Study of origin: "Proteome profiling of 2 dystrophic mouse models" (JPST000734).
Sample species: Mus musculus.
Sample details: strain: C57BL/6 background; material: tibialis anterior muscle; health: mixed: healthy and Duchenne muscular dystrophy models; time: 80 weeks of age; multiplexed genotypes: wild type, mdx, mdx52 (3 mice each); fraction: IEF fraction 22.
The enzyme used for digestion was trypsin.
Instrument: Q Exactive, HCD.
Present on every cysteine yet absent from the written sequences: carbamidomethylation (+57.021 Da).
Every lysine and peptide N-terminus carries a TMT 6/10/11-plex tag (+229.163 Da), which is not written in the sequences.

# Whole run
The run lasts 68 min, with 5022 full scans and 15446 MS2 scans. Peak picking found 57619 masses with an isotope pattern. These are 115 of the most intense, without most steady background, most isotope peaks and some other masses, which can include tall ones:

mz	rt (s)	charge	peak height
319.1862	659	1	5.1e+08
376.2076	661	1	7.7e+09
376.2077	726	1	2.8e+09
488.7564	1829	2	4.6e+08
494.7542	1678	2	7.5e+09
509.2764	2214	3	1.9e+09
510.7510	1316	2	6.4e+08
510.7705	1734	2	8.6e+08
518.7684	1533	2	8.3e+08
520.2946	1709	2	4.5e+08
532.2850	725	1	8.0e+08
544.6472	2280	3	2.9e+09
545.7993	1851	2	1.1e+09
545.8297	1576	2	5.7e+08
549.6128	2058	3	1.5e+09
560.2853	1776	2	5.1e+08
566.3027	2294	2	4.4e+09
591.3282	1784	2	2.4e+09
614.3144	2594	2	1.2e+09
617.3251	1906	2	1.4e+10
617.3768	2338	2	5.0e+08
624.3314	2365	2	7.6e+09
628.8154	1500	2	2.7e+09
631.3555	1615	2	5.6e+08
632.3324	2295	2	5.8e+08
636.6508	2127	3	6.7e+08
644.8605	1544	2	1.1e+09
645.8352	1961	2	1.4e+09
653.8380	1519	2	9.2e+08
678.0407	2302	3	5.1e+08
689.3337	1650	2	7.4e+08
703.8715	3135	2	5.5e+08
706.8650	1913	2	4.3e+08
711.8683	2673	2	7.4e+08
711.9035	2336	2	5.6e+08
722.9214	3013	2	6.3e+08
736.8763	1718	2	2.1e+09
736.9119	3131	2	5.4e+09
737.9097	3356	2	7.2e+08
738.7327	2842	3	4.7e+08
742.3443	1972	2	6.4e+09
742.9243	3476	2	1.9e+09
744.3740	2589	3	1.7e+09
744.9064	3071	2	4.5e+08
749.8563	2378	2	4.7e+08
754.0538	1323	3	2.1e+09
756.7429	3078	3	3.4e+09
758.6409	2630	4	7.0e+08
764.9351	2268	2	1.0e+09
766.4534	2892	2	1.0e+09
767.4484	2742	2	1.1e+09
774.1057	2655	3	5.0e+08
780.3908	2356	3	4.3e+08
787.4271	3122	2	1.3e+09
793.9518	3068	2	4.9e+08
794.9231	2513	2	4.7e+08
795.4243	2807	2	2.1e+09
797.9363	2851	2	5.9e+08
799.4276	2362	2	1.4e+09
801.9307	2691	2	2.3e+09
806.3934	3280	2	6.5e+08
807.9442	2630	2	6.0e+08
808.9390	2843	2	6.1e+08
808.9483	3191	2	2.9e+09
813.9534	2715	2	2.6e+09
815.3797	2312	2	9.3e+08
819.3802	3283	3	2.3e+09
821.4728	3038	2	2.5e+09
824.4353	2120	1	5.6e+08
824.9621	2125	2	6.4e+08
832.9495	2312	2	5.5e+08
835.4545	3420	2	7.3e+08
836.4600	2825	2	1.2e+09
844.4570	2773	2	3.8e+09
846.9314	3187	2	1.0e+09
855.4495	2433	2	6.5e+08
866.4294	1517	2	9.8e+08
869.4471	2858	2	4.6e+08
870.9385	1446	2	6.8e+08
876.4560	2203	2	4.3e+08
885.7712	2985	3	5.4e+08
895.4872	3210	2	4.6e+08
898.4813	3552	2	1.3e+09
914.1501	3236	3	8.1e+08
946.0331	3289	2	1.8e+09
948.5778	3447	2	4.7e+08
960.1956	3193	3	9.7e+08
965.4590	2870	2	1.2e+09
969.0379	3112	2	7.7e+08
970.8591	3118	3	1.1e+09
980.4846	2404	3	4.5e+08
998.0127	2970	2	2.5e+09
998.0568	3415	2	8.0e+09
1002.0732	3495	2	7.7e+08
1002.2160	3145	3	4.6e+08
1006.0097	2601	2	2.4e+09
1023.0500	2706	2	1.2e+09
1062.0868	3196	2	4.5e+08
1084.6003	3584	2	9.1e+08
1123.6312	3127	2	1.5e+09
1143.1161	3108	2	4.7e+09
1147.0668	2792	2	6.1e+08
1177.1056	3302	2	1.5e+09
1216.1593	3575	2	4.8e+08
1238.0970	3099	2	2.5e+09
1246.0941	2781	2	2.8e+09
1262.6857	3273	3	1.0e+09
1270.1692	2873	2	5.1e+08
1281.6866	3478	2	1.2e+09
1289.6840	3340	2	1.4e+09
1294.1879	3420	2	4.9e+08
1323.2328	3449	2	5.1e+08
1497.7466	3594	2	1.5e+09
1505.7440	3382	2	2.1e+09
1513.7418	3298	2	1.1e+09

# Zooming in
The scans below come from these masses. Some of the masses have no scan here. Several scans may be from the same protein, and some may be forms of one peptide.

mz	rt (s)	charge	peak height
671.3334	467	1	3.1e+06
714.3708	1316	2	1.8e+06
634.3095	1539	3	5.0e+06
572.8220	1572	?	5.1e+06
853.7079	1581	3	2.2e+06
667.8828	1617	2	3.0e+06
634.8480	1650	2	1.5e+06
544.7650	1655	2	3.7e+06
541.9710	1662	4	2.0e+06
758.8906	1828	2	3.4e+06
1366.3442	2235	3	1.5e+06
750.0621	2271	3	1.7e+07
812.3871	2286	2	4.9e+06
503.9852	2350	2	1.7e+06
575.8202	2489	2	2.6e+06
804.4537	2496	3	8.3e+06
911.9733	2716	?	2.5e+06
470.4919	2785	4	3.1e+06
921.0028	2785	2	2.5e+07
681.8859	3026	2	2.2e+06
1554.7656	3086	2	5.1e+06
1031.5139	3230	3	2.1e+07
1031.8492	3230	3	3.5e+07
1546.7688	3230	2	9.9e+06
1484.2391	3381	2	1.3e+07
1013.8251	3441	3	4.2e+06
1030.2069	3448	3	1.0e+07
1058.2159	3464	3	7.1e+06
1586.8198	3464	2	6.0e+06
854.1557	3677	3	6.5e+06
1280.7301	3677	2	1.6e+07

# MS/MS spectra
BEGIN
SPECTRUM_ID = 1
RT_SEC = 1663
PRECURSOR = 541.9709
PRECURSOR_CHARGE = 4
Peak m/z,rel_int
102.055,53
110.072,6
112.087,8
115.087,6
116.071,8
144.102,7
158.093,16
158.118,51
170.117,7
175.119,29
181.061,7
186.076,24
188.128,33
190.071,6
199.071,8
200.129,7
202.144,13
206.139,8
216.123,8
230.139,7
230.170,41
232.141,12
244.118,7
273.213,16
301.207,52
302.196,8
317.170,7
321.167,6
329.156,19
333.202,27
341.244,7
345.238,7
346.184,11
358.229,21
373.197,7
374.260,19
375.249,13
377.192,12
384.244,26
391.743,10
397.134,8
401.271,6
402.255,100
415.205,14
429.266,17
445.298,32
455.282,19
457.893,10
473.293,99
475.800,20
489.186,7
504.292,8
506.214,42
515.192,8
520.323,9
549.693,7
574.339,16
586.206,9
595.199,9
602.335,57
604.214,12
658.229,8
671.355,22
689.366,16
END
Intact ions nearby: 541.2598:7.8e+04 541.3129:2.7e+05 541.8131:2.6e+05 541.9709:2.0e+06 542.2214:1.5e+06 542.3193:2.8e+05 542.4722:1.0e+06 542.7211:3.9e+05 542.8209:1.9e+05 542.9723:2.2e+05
Likeliest peptide: ATAESASECLPCDCNGR plus a calcium ion in place of two protons (+37.947 Da), site not determined
Estimated confidence: 90%
Source protein: a variant or close relative of Laminin subunit gamma-1 (Lamc1, P02468)
Peak labels: y1 (175.119) | y2 (232.141) | y3 (346.184) | y4 (506.214) | y9(2+) (595.199) | b1 (301.207) | b2 (402.255) | b3 (473.293) | b4 (602.335) | b5 (689.366) | y1-17 (158.093) | y3-17 (329.156) | y4-17 (489.186) | b2-18 (384.244) | b3-18 (455.282) | b5-18 (671.355) | a1 (273.213) | a2 (374.260) | a3 (445.298) | a4 (574.339) | immonium E (102.055) | immonium R-17 (112.087) | intact tag (230.170)

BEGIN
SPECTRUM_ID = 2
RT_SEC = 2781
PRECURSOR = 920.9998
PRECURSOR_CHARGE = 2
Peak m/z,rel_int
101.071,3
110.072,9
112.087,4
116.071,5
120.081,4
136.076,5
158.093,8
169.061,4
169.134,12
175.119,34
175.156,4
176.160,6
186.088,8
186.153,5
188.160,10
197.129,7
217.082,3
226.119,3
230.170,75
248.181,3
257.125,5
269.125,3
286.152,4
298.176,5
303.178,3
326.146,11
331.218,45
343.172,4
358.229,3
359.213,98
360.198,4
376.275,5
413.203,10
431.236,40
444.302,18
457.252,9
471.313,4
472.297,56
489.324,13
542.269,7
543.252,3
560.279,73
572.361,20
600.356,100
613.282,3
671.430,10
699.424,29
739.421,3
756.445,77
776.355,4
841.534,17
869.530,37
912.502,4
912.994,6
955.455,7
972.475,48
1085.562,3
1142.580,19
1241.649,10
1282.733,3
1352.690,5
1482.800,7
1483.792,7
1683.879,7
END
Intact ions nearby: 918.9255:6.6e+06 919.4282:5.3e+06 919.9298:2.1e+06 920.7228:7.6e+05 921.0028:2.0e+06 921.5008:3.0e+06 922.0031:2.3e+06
Likeliest peptide: ELQVGIPVTDEAGQR
Estimated confidence: 99%
Source protein: Sideroflexin-3 (Sfxn3, Q91V61)
Peak labels: y1 (175.119) | y2 (303.178) | y3 (360.198) | y4 (431.236) | y5 (560.279) | y7 (776.355) | y9 (972.475) | y10 (1085.562) | y11 (1142.580) | y12 (1241.649) | y14 (1482.800) | b1 (359.213) | b2 (472.297) | b3 (600.356) | b4 (699.424) | b5 (756.445) | b6 (869.530) | y1-17 (158.093) | y2-17 (286.152) | y3-17 (343.172) | y5-18 (542.269) | y5-17 (543.252) | y9-17 (955.455) | y13-17 (1352.690) | b5-17 (739.421) | a1 (331.218) | a2 (444.302) | a3 (572.361) | a4 (671.430) | a6 (841.534) | internal PV-28 (169.134) | internal GQ (186.088) | internal PV (197.129) | internal TD (217.082) | internal AGQ (257.125) | internal PVT (298.176) | internal PVTD (413.203) | internal PVTDEA (613.282) | immonium Q (101.071) | immonium R-17 (112.087) | intact tag (230.170) | y14 M+1 (1483.792)

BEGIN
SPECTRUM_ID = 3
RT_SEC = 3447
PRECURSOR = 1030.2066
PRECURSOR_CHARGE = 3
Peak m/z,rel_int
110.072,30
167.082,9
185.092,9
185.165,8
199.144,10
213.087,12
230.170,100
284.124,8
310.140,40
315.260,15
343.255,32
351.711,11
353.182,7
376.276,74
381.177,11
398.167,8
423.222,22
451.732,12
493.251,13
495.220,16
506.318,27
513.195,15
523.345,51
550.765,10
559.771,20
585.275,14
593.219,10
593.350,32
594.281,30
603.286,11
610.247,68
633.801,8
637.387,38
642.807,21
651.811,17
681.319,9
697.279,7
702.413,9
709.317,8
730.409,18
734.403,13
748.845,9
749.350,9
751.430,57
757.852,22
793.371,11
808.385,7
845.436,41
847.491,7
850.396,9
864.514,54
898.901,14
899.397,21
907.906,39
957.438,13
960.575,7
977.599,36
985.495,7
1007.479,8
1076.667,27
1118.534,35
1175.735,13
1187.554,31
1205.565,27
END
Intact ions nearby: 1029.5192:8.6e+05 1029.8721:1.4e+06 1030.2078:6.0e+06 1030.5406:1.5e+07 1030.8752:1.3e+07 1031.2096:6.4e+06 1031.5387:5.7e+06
Likeliest peptide: IYSHDGTDSPPDANDVVVILNNFK
Estimated confidence: 99%
Source protein: UDP-glucose:glycoprotein glucosyltransferase 1 (Uggt1, Q6P5E4)
Peak labels: y1 (376.276) | y2 (523.345) | y3 (637.387) | y4 (751.430) | y5 (864.514) | y6 (977.599) | y7 (1076.667) | y8 (1175.735) | b1 (343.255) | b2 (506.318) | b3 (593.350) | b4 (730.409) | b5 (845.436) | b5(2+) (423.222) | b6(2+) (451.732) | b8 (1118.534) | b8(2+) (559.771) | b9 (1205.565) | b9(2+) (603.286) | b10(2+) (651.811) | b12(2+) (757.852) | b13(2+) (793.371) | b14(2+) (850.396) | b15(2+) (907.906) | b16(2+) (957.438) | y4-17 (734.403) | y5-17 (847.491) | y6-17 (960.575) | b7-18 (985.495) | b7-18(2+) (493.251) | b8-18(2+) (550.765) | b9-18 (1187.554) | b9-18(2+) (594.281) | b10-18(2+) (642.807) | b12-18(2+) (748.845) | b15-18(2+) (898.901) | b15-17(2+) (899.397) | a1 (315.260) | a4 (702.413) | internal SP-18 (167.082) | internal SP (185.092) | internal VV (199.144) | internal PD (213.087) | internal PDA (284.124) | internal PPD (310.140) | internal PPDA (381.177) | internal PDAN (398.167) | internal PPDAN (495.220) | internal PDAND (513.195) | internal PPDAND (610.247) | immonium H (110.072) | intact tag (230.170) | b12-18(2+) M+1 (749.350)

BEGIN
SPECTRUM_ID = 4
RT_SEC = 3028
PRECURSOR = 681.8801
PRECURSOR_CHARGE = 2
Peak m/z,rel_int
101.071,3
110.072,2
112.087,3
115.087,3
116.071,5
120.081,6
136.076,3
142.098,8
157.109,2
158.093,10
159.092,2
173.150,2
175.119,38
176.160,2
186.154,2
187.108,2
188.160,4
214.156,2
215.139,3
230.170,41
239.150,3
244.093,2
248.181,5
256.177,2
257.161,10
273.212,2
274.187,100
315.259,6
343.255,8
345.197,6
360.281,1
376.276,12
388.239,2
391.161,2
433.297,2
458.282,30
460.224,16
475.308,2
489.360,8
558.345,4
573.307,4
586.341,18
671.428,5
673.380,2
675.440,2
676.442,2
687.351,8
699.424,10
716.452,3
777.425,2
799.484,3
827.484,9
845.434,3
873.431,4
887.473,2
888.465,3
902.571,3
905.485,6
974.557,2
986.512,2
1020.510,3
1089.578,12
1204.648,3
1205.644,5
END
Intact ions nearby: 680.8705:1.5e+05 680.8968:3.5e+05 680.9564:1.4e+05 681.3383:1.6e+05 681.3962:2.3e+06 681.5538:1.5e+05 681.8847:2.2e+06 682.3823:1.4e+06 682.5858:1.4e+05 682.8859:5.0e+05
Likeliest peptide: LDQLQFDVR
Estimated confidence: 90%
Source protein: Misshapen-like kinase 1 (Mink1, Q9JM52)
Peak labels: y1 (175.119) | y2 (274.187) | y6 (777.425) | y7 (905.485) | y8 (1020.510) | b1 (343.255) | b2 (458.282) | b3 (586.341) | b4 (699.424) | b5 (827.484) | b6 (974.557) | b7 (1089.578) | y1-18 (157.109) | y1-17 (158.093) | y2-18 (256.177) | y2-17 (257.161) | y7-18 (887.473) | y7-17 (888.465) | a1 (315.259) | a3 (558.345) | a4 (671.428) | a5 (799.484) | internal DQ (244.093) | internal QFD (391.161) | immonium Q (101.071) | immonium R-17 (112.087) | immonium F (120.081) | intact tag (230.170)
Likely also present: DDLNWLK, 2+, precursor 681.40. Ions: y1 (376.276) | b2 (460.224) | y2 (489.360) | b3 (573.307) | y3 (675.440) | b4 (687.351) | b5 (873.431) | y5 (902.571) | b6 (986.512)

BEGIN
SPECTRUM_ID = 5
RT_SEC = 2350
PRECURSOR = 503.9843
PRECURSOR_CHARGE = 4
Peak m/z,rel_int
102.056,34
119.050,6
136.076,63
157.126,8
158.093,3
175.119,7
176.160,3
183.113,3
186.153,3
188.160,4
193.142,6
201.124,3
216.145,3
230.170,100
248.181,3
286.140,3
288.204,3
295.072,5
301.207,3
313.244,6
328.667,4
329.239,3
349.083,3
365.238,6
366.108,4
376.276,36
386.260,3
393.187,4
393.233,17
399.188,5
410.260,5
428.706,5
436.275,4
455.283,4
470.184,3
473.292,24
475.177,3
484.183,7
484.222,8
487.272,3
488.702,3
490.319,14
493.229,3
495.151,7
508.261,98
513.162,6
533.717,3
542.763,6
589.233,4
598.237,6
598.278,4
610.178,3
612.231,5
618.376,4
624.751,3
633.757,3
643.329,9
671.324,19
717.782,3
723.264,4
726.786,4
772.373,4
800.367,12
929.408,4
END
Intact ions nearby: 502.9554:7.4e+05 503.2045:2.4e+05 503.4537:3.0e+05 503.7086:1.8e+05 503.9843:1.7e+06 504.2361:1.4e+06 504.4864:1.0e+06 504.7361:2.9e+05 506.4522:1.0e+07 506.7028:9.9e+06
Likeliest peptide: YDYEEVEAEGANK + a calcium ion in place of two protons (+37.947 Da) (site open)
Estimated confidence: 90%
Source protein: Phosphoglucomutase-1 (Pgm1, Q9D0F9)
Peak labels: y1 (376.276) | y2 (490.319) | y4 (618.376) | y5(2+) (393.187) | y6(2+) (428.706) | y7(2+) (493.229) | y8(2+) (542.763) | b1 (393.233) | b2 (508.261) | b3 (671.324) | b4 (800.367) | b5 (929.408) | y2-17 (473.292) | y7-18(2+) (484.222) | y9-18(2+) (598.278) | a1 (365.238) | a3 (643.329) | a4 (772.373) | immonium E (102.056) | immonium Y (136.076) | intact tag (230.170)

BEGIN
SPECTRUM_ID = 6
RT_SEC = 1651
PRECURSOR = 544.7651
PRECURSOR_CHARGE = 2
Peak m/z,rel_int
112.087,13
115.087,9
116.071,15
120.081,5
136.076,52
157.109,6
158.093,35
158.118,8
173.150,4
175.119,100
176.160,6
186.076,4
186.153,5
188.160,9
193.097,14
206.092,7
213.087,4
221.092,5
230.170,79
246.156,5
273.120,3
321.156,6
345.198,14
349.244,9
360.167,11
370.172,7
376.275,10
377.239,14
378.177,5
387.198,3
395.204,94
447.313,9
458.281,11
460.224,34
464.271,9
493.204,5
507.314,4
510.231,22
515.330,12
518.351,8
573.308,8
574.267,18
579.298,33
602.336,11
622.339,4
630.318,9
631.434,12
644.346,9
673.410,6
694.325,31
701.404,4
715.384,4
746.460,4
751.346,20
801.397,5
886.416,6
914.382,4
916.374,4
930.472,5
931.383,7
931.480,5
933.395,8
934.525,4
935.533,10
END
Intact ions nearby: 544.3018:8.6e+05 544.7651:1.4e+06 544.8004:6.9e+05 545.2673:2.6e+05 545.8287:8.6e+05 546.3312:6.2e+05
Likeliest peptide: FSDDGYR
Estimated confidence: 99%
Source protein: Frizzled-7 (Fzd7, Q61090)
Peak labels: y1 (175.119) | y3 (395.204) | y4 (510.231) | b1 (377.239) | b2 (464.271) | b3 (579.298) | b4 (694.325) | b5 (751.346) | y1-18 (157.109) | y1-17 (158.093) | y2-17 (321.156) | y3-17 (378.177) | y4-17 (493.204) | a1 (349.244) | internal GY-28 (193.097) | internal GY (221.092) | immonium R-17 (112.087) | immonium F (120.081) | immonium Y (136.076) | intact tag (230.170)

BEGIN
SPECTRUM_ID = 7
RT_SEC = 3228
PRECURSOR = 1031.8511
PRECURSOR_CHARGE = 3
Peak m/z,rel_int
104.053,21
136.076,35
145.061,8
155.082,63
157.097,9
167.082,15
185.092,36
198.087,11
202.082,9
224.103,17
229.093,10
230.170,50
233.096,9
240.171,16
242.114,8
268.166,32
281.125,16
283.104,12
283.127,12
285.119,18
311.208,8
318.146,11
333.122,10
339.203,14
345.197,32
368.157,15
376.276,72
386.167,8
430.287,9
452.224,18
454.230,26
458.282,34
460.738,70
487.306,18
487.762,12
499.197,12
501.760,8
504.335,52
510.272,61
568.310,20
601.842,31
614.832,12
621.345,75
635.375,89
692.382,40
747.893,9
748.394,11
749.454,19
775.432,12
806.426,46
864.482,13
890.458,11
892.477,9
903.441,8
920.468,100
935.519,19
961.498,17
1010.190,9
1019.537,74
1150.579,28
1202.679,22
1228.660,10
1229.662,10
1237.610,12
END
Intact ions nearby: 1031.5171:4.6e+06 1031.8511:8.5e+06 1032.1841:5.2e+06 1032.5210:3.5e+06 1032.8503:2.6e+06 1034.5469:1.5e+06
Likeliest peptide: DLYANNVMSGGTTMYPGIADRMQK at M+2
Estimated confidence: 90%
Other contenders: DLYANNVMSGGTTMYPGIADRMQ(deam)K at M+1 (5%)
Source protein: Actin, alpha skeletal muscle (Acta1, P68134)
Peak labels (first sequence): y1 (376.276) | y2 (504.335) | y3 (635.375) | b1 (345.197) | b2 (458.282) | b3 (621.345) | b4 (692.382) | b5 (806.426) | b6 (920.468) | b7 (1019.537) | b8 (1150.579) | b9 (1237.610) | y2-17 (487.306) | y14-18(2+) (890.458) | b6-17 (903.441) | a2 (430.287) | a6 (892.477) | internal SG (145.061) | internal PG (155.082) | internal SGG (202.082) | internal NN (229.093) | internal TM (233.096) | internal PGI (268.166) | internal YPG (318.146) | internal MSGG (333.122) | internal PGIA (339.203) | internal PGIAD (454.230) | immonium M (104.053) | immonium Y (136.076) | intact tag (230.170)

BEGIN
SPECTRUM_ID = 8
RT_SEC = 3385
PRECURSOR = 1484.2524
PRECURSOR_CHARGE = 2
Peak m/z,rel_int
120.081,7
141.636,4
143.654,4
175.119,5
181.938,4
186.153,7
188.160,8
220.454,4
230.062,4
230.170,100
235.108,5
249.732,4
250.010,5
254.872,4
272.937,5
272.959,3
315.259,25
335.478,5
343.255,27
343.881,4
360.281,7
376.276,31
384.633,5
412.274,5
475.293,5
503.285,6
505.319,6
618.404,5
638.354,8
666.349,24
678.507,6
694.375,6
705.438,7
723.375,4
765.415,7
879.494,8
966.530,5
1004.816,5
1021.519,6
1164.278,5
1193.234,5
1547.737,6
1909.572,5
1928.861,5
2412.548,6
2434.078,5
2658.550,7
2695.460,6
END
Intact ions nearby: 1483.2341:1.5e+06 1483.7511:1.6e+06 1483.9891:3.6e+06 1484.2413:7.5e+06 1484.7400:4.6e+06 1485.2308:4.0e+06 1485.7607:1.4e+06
Likeliest peptide: LCYVALGFEQEM(ox)ATAASSSSLEK at M+1
Estimated confidence: 90%
Source protein: a variant or close relative of Actin, alpha skeletal muscle (Acta1, P68134)
Peak labels: y1 (376.276) | y2 (505.319) | y3 (618.404) | y4 (705.438) | y6 (879.494) | y7 (966.530) | b1 (343.255) | b2 (503.285) | b3 (666.349) | b4 (765.415) | a1 (315.259) | a2 (475.293) | a3 (638.354) | immonium F (120.081) | intact tag (230.170)

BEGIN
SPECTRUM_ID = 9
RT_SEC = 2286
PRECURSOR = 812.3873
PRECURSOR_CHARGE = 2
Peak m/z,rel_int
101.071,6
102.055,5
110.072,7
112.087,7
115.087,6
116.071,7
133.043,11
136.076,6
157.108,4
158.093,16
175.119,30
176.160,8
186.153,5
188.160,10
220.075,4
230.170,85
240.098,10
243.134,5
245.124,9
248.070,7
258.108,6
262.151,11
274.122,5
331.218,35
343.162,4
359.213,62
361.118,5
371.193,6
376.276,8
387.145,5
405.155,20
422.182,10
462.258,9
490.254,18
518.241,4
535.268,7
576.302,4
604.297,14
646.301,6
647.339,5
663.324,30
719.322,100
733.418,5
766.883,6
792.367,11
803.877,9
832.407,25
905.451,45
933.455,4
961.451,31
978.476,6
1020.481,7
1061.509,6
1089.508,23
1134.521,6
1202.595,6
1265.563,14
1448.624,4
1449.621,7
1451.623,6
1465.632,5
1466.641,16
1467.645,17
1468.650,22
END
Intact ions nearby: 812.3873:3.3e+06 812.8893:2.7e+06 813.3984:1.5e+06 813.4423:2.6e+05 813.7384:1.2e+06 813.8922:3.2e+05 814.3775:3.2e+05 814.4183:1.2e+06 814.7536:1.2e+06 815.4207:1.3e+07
Likeliest peptide: EMNDIEQICSR
Estimated confidence: 99%
Source protein: Xaa-Pro aminopeptidase 3 (Xpnpep3, B7ZMP1)
Peak labels: y1 (175.119) | y2 (262.151) | y3 (422.182) | y4 (535.268) | y5 (663.324) | y6 (792.367) | y7 (905.451) | y8 (1020.481) | y9 (1134.521) | y10 (1265.563) | b1 (359.213) | b2 (490.254) | b3 (604.297) | b4 (719.322) | b5 (832.407) | b6 (961.451) | b7 (1089.508) | b8 (1202.595) | y1-18 (157.108) | y1-17 (158.093) | y2-17 (245.124) | y3-17 (405.155) | y4-17 (518.241) | y5-17 (646.301) | a1 (331.218) | a2 (462.258) | a3 (576.302) | a6 (933.455) | a7 (1061.509) | precursor-17(2+) (803.877) | internal CS-28 (220.075) | internal EQ-18 (240.098) | internal IE (243.134) | internal CS (248.070) | internal EQ (258.108) | internal IC (274.122) | internal NDI (343.162) | internal MND (361.118) | internal IEQ (371.193) | immonium Q (101.071) | immonium E (102.055) | immonium R-17 (112.087) | immonium C(cam) (133.043) | intact tag (230.170)

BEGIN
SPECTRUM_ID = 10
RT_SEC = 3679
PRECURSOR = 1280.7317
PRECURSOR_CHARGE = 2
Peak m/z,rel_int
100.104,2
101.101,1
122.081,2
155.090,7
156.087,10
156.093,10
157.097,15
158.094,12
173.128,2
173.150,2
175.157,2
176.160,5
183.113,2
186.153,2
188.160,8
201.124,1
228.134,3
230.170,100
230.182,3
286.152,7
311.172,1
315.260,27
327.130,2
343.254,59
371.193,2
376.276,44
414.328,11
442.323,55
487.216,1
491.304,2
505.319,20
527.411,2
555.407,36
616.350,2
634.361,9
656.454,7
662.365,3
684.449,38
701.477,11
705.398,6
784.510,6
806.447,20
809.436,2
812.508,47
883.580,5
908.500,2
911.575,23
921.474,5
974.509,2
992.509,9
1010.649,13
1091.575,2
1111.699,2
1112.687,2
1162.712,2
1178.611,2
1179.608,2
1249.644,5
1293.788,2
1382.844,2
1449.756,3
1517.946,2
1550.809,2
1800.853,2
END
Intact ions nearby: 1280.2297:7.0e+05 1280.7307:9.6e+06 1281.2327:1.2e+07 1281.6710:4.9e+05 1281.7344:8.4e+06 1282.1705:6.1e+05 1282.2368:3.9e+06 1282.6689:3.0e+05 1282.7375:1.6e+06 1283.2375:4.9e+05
Likeliest peptide: LVLEQVVTSIASVADTAEEK
Estimated confidence: 99%
Source protein: Importin-5 (Ipo5, Q8BKC5)
Peak labels: y1 (376.276) | y2 (505.319) | y3 (634.361) | y4 (705.398) | y5 (806.447) | y6 (921.474) | y7 (992.509) | y8 (1091.575) | y9 (1178.611) | y10 (1249.644) | y12 (1449.756) | y13 (1550.809) | b1 (343.254) | b2 (442.323) | b3 (555.407) | b4 (684.449) | b5 (812.508) | b6 (911.575) | b7 (1010.649) | b8 (1111.699) | b11 (1382.844) | y3-18 (616.350) | b10-18 (1293.788) | a1 (315.260) | a2 (414.328) | a3 (527.411) | a4 (656.454) | a5 (784.510) | a6 (883.580) | internal VT-28 (173.128) | internal VT-18 (183.113) | internal VT (201.124) | internal QV (228.134) | internal LEQ (371.193) | intact tag (230.170) | y9 M+1 (1179.608)

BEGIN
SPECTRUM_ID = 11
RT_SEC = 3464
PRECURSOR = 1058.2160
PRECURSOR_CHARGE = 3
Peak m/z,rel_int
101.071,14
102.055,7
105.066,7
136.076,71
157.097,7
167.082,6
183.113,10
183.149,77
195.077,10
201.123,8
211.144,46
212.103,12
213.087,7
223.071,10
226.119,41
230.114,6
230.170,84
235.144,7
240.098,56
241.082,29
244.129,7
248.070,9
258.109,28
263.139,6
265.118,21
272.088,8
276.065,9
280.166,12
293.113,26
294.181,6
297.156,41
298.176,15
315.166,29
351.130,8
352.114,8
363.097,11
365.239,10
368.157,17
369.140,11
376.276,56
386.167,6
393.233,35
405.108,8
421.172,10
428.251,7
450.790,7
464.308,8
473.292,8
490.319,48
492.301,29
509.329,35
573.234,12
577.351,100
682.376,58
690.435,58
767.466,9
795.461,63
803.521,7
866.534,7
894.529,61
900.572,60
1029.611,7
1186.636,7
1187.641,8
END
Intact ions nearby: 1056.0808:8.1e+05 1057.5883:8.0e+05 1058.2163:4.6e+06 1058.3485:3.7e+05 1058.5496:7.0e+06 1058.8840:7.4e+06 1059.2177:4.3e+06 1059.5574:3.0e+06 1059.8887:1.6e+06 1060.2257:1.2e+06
Likeliest peptide: YVW(kyn)LVYEQEQPLSCDEPILSNK
Estimated confidence: 90%
Source protein: Phosphatidylethanolamine-binding protein 1 (Pebp1, P70296)
Peak labels: y1 (376.276) | y2 (490.319) | y3 (577.351) | y4 (690.435) | y5 (803.521) | y6 (900.572) | y6(2+) (450.790) | y7 (1029.611) | b1 (393.233) | b2 (492.301) | b3 (682.376) | b4 (795.461) | b5 (894.529) | b7 (1186.636) | y2-17 (473.292) | a1 (365.239) | a2 (464.308) | a4 (767.466) | a5 (866.534) | internal LS-18 (183.113) | internal PL-28 (183.149) | internal LS (201.123) | internal PL (211.144) | internal QP (226.119) | internal EQ-28 (230.114) | internal VY-28 (235.144) | internal EQ-18 (240.098) | internal SC (248.070) | internal EQ (258.109) | internal VY (263.139) | internal YE-28 (265.118) | internal CD (276.065) | internal PLS-18 (280.166) | internal YE (293.113) | internal LSN-18 (297.156) | internal PLS (298.176) | internal LSN (315.166) | internal SCD (363.097) | internal QEQ-18 (368.157) | internal QEQ (386.167) | internal CDE (405.108) | internal YEQ (421.172) | internal ILSN (428.251) | internal PLSCD (573.234) | immonium Q (101.071) | immonium E (102.055) | immonium Y (136.076) | intact tag (230.170) | b7 M+1 (1187.641)

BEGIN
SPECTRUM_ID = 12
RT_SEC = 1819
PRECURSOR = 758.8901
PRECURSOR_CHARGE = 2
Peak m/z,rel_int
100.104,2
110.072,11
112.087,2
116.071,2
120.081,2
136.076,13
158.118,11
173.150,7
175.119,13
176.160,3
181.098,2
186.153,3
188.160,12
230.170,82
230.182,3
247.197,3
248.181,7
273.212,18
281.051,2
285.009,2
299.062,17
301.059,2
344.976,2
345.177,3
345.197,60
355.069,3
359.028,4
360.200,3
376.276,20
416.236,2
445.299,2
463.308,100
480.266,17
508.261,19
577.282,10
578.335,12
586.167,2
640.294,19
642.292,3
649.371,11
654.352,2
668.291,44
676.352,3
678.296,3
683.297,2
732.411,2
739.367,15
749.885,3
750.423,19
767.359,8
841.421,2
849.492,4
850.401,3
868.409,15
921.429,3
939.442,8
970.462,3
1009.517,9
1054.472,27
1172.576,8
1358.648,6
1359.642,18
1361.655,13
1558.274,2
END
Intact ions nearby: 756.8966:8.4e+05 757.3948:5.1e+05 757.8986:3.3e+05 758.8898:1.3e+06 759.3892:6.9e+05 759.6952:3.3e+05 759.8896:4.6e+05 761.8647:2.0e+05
Likeliest peptide: DYCVTAN(deam)SK
Estimated confidence: 99%
Source protein: L-lactate dehydrogenase A chain (Ldha, P06151)
Peak labels: y1 (376.276) | y2 (463.308) | y3 (578.335) | y4 (649.371) | y5 (750.423) | y6 (849.492) | y7 (1009.517) | y8 (1172.576) | b1 (345.197) | b2 (508.261) | b3 (668.291) | b4 (767.359) | b5 (868.409) | b6 (939.442) | b7 (1054.472) | y2-18 (445.299) | y5-18 (732.411) | b5-18 (850.401) | b6-18 (921.429) | a2 (480.266) | a3 (640.294) | a4 (739.367) | precursor-18(2+) (749.885) | immonium Y (136.076) | intact tag (230.170)

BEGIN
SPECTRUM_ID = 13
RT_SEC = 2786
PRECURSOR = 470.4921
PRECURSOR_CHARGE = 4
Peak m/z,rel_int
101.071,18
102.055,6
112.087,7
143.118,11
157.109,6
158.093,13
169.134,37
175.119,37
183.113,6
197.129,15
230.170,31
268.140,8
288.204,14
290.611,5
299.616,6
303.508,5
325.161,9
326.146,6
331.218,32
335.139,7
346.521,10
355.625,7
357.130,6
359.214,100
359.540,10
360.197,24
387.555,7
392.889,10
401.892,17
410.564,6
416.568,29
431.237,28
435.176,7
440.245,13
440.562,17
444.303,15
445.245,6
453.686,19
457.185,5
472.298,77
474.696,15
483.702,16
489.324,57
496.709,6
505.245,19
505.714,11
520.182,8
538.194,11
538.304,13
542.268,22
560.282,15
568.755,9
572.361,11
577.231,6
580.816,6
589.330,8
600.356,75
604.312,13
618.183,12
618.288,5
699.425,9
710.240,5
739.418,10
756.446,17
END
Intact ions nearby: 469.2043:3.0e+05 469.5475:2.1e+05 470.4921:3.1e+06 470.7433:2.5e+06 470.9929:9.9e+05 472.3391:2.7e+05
Relative to scan 2, the neutral mass is about 37.95 Da heavier. Shared peaks include scan 2's b2, b3, b4, b5, y1, y3, y4 and y5.
Likeliest peptide: ELQVGIPVTDEAGQR plus a calcium ion in place of two protons (+37.947 Da), site not determined
Estimated confidence: 90%
Source protein: Sideroflexin-3 (Sfxn3, Q91V61)
Peak labels: y1 (175.119) | y3 (360.197) | y4 (431.237) | y5 (560.282) | y6(2+) (357.130) | y8(2+) (457.185) | y9(2+) (505.714) | b1 (359.214) | b2 (472.298) | b3 (600.356) | b4 (699.425) | b5 (756.446) | y1-18 (157.109) | y1-17 (158.093) | y5-18 (542.268) | y9-18(2+) (496.709) | b5-17 (739.418) | a1 (331.218) | a2 (444.303) | a3 (572.361) | internal PV-28 (169.134) | internal PV (197.129) | immonium Q (101.071) | immonium E (102.055) | immonium R-17 (112.087) | intact tag (230.170)

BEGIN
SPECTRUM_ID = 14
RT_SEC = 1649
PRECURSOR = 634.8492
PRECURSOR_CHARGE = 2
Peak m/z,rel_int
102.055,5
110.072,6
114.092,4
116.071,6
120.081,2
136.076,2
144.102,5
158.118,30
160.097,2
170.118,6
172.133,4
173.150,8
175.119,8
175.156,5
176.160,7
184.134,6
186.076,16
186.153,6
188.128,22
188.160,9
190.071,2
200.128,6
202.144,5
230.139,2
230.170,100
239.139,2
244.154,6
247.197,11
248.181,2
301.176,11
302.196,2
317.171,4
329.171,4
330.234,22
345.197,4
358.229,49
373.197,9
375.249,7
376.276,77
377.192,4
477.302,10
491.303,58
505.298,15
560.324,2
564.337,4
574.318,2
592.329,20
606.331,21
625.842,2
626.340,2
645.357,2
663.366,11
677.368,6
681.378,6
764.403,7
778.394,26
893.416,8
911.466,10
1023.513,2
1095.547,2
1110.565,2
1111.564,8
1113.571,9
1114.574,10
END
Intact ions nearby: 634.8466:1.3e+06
Likeliest peptide: QFSAN(deam)DK
Estimated confidence: 99%
Source protein: Phosphoglucomutase-1 (Pgm1, Q9D0F9)
Peak labels: y1 (376.276) | y2 (491.303) | y3 (606.331) | y4 (677.368) | y5 (764.403) | y6 (911.466) | b1 (358.229) | b2 (505.298) | b3 (592.329) | b4 (663.366) | b5 (778.394) | b6 (893.416) | b3-18 (574.318) | b4-18 (645.357) | a1 (330.234) | a2 (477.302) | a3 (564.337) | precursor-18(2+) (625.842) | precursor-17(2+) (626.340) | immonium F (120.081) | intact tag (230.170)

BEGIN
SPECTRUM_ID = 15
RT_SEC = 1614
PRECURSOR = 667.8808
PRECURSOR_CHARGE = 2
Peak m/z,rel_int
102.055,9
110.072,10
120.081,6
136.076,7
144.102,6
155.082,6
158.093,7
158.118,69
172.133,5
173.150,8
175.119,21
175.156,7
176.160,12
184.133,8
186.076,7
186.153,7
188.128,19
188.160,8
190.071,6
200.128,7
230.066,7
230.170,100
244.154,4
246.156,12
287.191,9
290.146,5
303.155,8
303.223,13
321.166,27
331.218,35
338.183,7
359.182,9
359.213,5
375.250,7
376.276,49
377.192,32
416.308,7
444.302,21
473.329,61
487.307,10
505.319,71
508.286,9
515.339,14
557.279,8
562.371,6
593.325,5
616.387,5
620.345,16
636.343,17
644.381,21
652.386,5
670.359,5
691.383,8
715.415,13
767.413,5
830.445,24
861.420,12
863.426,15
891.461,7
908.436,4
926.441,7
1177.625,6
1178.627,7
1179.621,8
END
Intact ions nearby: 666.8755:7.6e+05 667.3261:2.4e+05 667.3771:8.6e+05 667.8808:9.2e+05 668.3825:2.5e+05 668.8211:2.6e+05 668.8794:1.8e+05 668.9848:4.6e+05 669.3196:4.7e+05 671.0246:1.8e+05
Likeliest peptide: TIAEAN(deam)EK
Estimated confidence: 99%
Source protein: Laminin subunit gamma-1 (Lamc1, P02468)
Peak labels: y1 (376.276) | y2 (505.319) | y3 (620.345) | y4 (691.383) | y6 (891.461) | b1 (331.218) | b2 (444.302) | b3 (515.339) | b4 (644.381) | b5 (715.415) | b6 (830.445) | y2-18 (487.307) | a1 (303.223) | a2 (416.308) | a4 (616.387) | immonium E (102.055) | intact tag (230.170)

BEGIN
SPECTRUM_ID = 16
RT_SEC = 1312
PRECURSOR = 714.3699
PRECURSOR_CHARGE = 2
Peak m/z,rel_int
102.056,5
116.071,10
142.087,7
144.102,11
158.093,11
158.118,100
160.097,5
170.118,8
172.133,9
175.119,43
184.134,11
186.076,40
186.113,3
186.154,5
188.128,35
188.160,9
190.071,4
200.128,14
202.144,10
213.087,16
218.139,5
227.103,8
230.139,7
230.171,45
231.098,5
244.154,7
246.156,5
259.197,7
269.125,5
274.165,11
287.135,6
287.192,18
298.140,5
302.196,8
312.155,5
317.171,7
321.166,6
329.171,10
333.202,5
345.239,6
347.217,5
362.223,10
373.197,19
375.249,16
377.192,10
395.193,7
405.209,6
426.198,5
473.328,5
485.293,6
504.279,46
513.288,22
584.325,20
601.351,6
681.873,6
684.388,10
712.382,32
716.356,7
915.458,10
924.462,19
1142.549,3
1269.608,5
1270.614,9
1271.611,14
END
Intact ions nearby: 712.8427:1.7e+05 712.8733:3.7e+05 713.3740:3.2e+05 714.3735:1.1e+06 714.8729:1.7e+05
Likeliest peptide: GPEAQPDVTER
Estimated confidence: 99%
Source protein: Pericentrin (Pcnt, P48725)
Peak labels: y1 (175.119) | y3 (405.209) | y4 (504.279) | y6 (716.356) | y8 (915.458) | b1 (287.192) | b3 (513.288) | b4 (584.325) | b5 (712.382) | b7 (924.462) | y1-17 (158.093) | y2-17 (287.135) | a1 (259.197) | a3 (485.293) | a5 (684.388) | internal PEA (298.140) | internal PDV (312.155) | internal PEAQ (426.198) | immonium E (102.056) | intact tag (230.171)

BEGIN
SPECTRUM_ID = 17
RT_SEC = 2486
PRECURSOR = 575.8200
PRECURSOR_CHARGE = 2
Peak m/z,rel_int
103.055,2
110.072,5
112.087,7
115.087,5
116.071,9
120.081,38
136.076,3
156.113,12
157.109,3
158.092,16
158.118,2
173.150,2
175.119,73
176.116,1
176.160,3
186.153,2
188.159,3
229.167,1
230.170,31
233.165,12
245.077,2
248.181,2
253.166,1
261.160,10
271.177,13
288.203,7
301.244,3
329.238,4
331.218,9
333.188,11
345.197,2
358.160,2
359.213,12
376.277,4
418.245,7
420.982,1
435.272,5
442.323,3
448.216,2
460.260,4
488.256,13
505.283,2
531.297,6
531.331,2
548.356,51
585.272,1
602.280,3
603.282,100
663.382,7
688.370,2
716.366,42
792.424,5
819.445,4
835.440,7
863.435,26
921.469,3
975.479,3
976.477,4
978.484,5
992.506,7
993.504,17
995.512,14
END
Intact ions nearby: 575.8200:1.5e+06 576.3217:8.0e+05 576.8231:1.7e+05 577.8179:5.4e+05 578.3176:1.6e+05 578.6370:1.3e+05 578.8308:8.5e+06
Likeliest peptide: EEDIFIR
Estimated confidence: 50%
Other contenders: EEDLFLR (50%)
Source protein: Lebercilin (Lca5, Q80ST9) (or a close relative)
Peak labels (first sequence): y1 (175.119) | y2 (288.203) | y3 (435.272) | y4 (548.356) | y5 (663.382) | y6 (792.424) | b1 (359.213) | b2 (488.256) | b3 (603.282) | b4 (716.366) | b5 (863.435) | y1-18 (157.109) | y1-17 (158.092) | y2-17 (271.177) | y3-17 (418.245) | y4-17 (531.331) | b3-18 (585.272) | a1 (331.218) | a2 (460.260) | a4 (688.370) | a5 (835.440) | internal IF-28 (233.165) | internal ED (245.077) | internal IF (261.160) | internal EDI (358.160) | immonium R-17 (112.087) | immonium F (120.081) | intact tag (230.170)

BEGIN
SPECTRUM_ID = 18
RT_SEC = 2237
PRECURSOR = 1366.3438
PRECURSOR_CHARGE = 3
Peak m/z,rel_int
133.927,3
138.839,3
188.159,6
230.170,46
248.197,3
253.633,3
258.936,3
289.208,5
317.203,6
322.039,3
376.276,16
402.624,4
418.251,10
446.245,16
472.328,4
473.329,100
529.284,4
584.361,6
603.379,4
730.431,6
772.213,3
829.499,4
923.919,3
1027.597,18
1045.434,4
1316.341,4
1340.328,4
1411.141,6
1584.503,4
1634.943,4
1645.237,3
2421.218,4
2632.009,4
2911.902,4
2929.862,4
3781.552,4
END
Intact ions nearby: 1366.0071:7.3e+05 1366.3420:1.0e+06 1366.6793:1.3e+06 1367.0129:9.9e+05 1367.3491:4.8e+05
Likeliest peptide: SEM(ox)ENQEQIEESKEQESSSGGSLAPTVQEPK at M+1
Estimated confidence: 55%
Other contenders: something else (45%)
Source protein: Protein disulfide-isomerase TMX3 (Tmx3, Q8BXZ1), if the peptide is right
Peak labels: y1 (376.276) | y2 (473.329) | y4 (730.431) | y5 (829.499) | y7 (1027.597) | b1 (317.203) | b2 (446.245) | y3-18 (584.361) | b3-64 (529.284) | a1 (289.208) | a2 (418.251) | intact tag (230.170)

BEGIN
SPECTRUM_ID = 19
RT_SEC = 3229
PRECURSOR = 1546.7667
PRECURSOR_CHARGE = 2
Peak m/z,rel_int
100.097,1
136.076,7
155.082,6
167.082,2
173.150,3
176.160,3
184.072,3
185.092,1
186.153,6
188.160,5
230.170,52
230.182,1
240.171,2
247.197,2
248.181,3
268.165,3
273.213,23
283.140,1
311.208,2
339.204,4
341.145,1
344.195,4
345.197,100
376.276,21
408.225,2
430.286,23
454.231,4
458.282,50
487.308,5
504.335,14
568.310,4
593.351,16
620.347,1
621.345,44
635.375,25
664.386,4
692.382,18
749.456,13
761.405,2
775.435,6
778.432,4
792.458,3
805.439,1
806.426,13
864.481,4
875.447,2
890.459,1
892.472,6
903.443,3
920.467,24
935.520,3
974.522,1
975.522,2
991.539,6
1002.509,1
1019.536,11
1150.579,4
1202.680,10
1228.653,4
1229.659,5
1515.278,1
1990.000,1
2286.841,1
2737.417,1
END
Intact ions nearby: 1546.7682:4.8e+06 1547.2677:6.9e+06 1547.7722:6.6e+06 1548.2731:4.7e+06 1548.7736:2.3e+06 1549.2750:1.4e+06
Likeliest peptide: DLYANNVMSGGTTMYPGIADRMQ(deam)K
Estimated confidence: 90%
Source protein: Actin, alpha skeletal muscle (Acta1, P68134)
Peak labels: y1 (376.276) | y4 (792.458) | b1 (345.197) | b2 (458.282) | b3 (621.345) | b4 (692.382) | b5 (806.426) | b6 (920.467) | b7 (1019.536) | b8 (1150.579) | y2-18 (487.308) | y4-17 (775.435) | y5-17 (890.459) | y9-17 (1228.653) | b6-17 (903.443) | b7-17 (1002.509) | a2 (430.286) | a3 (593.351) | a4 (664.386) | a5 (778.432) | a6 (892.472) | a7 (991.539) | internal PG (155.082) | internal PGI (268.165) | internal PGIA (339.204) | internal PGIAD (454.231) | immonium Y (136.076) | intact tag (230.170) | y9-17 M+1 (1229.659)

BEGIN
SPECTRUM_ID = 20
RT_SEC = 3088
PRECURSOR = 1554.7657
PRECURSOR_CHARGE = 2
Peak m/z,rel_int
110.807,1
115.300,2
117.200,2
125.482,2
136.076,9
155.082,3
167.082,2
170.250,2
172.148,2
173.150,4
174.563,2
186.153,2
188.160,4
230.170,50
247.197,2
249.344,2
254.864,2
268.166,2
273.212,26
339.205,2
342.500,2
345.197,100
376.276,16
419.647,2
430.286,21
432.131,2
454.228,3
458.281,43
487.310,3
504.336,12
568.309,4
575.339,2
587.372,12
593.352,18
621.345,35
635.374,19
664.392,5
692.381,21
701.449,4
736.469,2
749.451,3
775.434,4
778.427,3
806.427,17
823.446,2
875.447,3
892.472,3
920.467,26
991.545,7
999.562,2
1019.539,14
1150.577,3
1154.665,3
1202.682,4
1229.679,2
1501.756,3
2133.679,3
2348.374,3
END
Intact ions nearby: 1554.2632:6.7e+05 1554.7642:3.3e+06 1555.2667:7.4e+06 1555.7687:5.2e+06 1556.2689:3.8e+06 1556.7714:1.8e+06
Likeliest peptide: DLYANNVMSGGTTM(ox)YPGIADRMQK at M+1
Estimated confidence: 50%
Other contenders: DLYANNVMSGGTTMYP(ox)GIADRMQK at M+1 (30%); DLYANNVMSGGTTM(ox)YPGIADRMQ(deam)K (5%)
Source protein: Actin, alpha skeletal muscle (Acta1, P68134)
Peak labels (first sequence): y1 (376.276) | y2 (504.336) | y3 (635.374) | b1 (345.197) | b2 (458.281) | b3 (621.345) | b4 (692.381) | b5 (806.427) | b6 (920.467) | b7 (1019.539) | b8 (1150.577) | y2-17 (487.310) | a2 (430.286) | a3 (593.352) | a4 (664.392) | a5 (778.427) | a6 (892.472) | a7 (991.545) | internal PG (155.082) | internal PGI (268.166) | internal PGIA (339.205) | internal PGIAD (454.228) | immonium Y (136.076) | intact tag (230.170)

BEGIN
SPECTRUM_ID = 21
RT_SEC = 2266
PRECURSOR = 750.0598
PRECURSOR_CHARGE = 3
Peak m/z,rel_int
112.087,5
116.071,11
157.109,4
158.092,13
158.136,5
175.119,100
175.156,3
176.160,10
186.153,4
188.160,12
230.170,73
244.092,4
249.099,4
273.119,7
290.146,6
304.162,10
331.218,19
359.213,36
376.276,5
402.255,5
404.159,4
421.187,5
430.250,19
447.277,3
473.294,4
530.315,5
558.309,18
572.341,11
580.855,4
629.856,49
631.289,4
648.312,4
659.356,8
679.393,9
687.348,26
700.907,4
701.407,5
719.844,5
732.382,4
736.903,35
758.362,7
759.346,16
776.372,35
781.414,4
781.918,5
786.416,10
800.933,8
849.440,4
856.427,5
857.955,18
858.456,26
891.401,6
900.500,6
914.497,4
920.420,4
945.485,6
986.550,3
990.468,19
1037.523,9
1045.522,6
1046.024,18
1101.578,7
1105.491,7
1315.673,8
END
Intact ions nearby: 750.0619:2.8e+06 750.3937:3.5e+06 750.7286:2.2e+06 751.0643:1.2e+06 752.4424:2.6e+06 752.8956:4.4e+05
Likeliest peptide: EAQEVKDVDQNLMDR
Estimated confidence: 99%
Source protein: Laminin subunit gamma-1 (Lamc1, P02468)
Peak labels: y1 (175.119) | y2 (290.146) | y3 (421.187) | y5 (648.312) | y6 (776.372) | y7 (891.401) | y8 (990.468) | y9 (1105.491) | y11(2+) (781.414) | y14(2+) (945.485) | b1 (359.213) | b2 (430.250) | b3 (558.309) | b4 (687.348) | b5 (786.416) | b6(2+) (572.341) | b7(2+) (629.856) | b8(2+) (679.393) | b9(2+) (736.903) | b10(2+) (800.933) | b11(2+) (857.955) | b12(2+) (914.497) | b14(2+) (1037.523) | y1-18 (157.109) | y1-17 (158.092) | y2-17 (273.119) | y3-17 (404.159) | y5-17 (631.289) | y6-18 (758.362) | y6-17 (759.346) | b11-17(2+) (849.440) | a1 (331.218) | a2 (402.255) | a3 (530.315) | a4 (659.356) | internal DQ (244.092) | internal KD (473.294) | internal EVKD (701.407) | immonium R-17 (112.087) | intact tag (230.170) | y11(2+) M+1 (781.918) | b11(2+) M+1 (858.456)

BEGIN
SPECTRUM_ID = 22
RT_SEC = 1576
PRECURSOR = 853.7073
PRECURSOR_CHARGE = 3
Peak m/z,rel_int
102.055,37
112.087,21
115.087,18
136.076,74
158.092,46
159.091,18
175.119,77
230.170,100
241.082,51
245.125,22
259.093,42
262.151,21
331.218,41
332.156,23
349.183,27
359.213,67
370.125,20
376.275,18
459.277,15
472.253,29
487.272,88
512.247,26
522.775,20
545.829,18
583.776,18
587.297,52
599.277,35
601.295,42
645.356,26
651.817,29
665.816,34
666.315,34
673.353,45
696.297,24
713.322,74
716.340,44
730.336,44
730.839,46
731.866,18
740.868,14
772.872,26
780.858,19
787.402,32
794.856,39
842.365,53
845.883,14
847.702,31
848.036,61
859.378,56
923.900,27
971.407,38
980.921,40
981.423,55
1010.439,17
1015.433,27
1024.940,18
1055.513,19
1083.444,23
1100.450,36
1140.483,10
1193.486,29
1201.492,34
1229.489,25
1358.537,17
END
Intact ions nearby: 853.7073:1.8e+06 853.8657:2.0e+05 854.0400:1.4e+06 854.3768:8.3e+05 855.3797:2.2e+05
Likeliest peptide: EQWNREEEEEEENSYSSR
Estimated confidence: 99%
Source protein: Serine/threonine/tyrosine-interacting-like protein 2 (Styxl2, Q148W8)
Peak labels: y1 (175.119) | y2 (262.151) | y3 (349.183) | y4 (512.247) | y5 (599.277) | y6 (713.322) | y7 (842.365) | y8 (971.407) | y9 (1100.450) | y10 (1229.489) | y11 (1358.537) | b1 (359.213) | b2 (487.272) | b3 (673.353) | b4 (787.402) | b5(2+) (472.253) | b7(2+) (601.295) | b8(2+) (665.816) | b9(2+) (730.336) | b10(2+) (794.856) | b11(2+) (859.378) | b12(2+) (923.900) | b13(2+) (980.921) | y1-17 (158.092) | y2-17 (245.125) | y3-17 (332.156) | y6-17 (696.297) | b6-17 (1055.513) | b14-18(2+) (1015.433) | b16-18(2+) (1140.483) | a1 (331.218) | a2 (459.277) | a3 (645.356) | precursor-18(3+) (847.702) | precursor-17(3+) (848.036) | internal EE-18 (241.082) | internal EE (259.093) | immonium E (102.055) | immonium R-17 (112.087) | immonium Y (136.076) | immonium W (159.091) | intact tag (230.170) | b8(2+) M+1 (666.315) | b9(2+) M+1 (730.839) | b13(2+) M+1 (981.423)

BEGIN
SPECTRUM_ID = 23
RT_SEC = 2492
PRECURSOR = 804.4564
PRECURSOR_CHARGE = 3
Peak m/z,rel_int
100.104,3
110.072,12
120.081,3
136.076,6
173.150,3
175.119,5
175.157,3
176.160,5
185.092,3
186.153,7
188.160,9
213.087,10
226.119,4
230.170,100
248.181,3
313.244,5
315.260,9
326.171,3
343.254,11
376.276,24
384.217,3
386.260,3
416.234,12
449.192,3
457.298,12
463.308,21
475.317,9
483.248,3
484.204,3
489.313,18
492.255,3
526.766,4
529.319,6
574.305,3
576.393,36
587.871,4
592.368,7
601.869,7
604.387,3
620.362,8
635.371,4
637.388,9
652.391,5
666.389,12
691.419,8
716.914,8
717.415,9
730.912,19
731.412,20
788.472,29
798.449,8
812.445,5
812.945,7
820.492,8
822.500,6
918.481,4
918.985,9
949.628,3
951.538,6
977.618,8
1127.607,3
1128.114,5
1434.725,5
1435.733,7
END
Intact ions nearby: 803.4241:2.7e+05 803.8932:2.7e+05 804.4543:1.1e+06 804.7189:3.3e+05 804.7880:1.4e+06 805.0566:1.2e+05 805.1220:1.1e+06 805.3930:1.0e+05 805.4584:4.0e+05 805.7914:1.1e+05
Likeliest peptide: LNYKPQEEYPDLSK
Estimated confidence: 99%
Source protein: Creatine kinase M-type (Ckm, P07310)
Peak labels: y1 (376.276) | y2 (463.308) | y3 (576.393) | y4 (691.419) | y5 (788.472) | y6 (951.538) | y10 (1434.725) | b1 (343.254) | b2 (457.298) | b3 (620.362) | b4 (977.618) | b4(2+) (489.313) | b6(2+) (601.869) | b7(2+) (666.389) | b8(2+) (730.912) | b9(2+) (812.445) | b11(2+) (918.481) | a1 (315.260) | a3 (592.368) | a4 (949.628) | precursor-18(3+) (798.449) | internal PD-28 (185.092) | internal PD (213.087) | internal PQ (226.119) | internal PDL (326.171) | internal PQEE (484.204) | internal NYK (635.371) | immonium Y (136.076) | intact tag (230.170) | b8(2+) M+1 (731.412) | b9(2+) M+1 (812.945) | y10 M+1 (1435.733)

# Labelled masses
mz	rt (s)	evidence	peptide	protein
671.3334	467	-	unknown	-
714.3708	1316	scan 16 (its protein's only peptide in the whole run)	GPEAQPDVTER	Pcnt (rests on one peptide)
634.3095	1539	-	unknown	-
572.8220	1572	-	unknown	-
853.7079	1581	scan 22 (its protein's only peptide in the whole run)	EQWNREEEEEEENSYSSR	Styxl2 (rests on one peptide)
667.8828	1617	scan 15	TIAEAN(deam)EK	Lamc1
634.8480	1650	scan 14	QFSAN(deam)DK	Pgm1
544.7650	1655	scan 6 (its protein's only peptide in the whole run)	FSDDGYR	Fzd7 (rests on one peptide)
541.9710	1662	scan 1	ATAESASECLPCDCNGR + a calcium ion in place of two protons (+37.947 Da) (site open)	a variant or close relative of Lamc1
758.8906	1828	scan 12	DYCVTAN(deam)SK	Ldha
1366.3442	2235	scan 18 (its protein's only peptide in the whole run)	SEM(ox)ENQEQIEESKEQESSSGGSLAPTVQEPK at M+1 (uncertain)	Tmx3, if the peptide is right (rests on one peptide)
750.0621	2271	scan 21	EAQEVKDVDQNLMDR	Lamc1
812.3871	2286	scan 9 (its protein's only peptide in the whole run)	EMNDIEQICSR	Xpnpep3 (rests on one peptide)
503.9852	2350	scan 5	YDYEEVEAEGANK plus a calcium ion in place of two protons (+37.947 Da), site not determined	Pgm1
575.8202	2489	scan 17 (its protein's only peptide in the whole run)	EEDIFIR (I or L uncertain)	Lca5 (or a close relative) (rests on one peptide)
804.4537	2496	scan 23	LNYKPQEEYPDLSK	Ckm
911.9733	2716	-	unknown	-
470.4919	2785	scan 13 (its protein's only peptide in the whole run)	ELQVGIPVTDEAGQR + a calcium ion in place of two protons (+37.947 Da) (site open)	Sfxn3 (rests on one peptide)
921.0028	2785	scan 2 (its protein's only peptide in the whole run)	ELQVGIPVTDEAGQR	Sfxn3 (rests on one peptide)
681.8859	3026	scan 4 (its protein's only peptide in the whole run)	LDQLQFDVR	Mink1 (rests on one peptide)
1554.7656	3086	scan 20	DLYANNVMSGGTTM(ox)YPGIADRMQK at M+1 (modification uncertain)	Acta1
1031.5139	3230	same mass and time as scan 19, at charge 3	DLYANNVMSGGTTMYPGIADRMQ(deam)K	Acta1
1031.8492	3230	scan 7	DLYANNVMSGGTTMYPGIADRMQK at M+2	Acta1
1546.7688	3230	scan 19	DLYANNVMSGGTTMYPGIADRMQ(deam)K	Acta1
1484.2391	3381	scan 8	LCYVALGFEQEM(ox)ATAASSSSLEK at M+1	a variant or close relative of Acta1
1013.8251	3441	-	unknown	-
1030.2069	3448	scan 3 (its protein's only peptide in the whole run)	IYSHDGTDSPPDANDVVVILNNFK	Uggt1 (rests on one peptide)
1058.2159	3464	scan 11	YVW(kyn)LVYEQEQPLSCDEPILSNK	Pebp1
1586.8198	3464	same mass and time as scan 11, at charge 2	YVW(kyn)LVYEQEQPLSCDEPILSNK	Pebp1
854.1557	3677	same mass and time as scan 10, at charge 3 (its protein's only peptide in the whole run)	LVLEQVVTSIASVADTAEEK	Ipo5 (rests on one peptide)
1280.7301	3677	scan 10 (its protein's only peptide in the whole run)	LVLEQVVTSIASVADTAEEK	Ipo5 (rests on one peptide)

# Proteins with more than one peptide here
- Scans 1, 15 and 21: 3 peptides of Laminin subunit gamma-1 (Lamc1, P02468) or of its close relatives.
- Scans 5 and 14: 2 peptides of Phosphoglucomutase-1 (Pgm1, Q9D0F9). These scans cover residues 428-440 and 458-464 of its 562 residues.
- Scans 7, 8, 19 and 20: 2 peptides of Actin, alpha skeletal muscle (Acta1, P68134) or of its close relatives.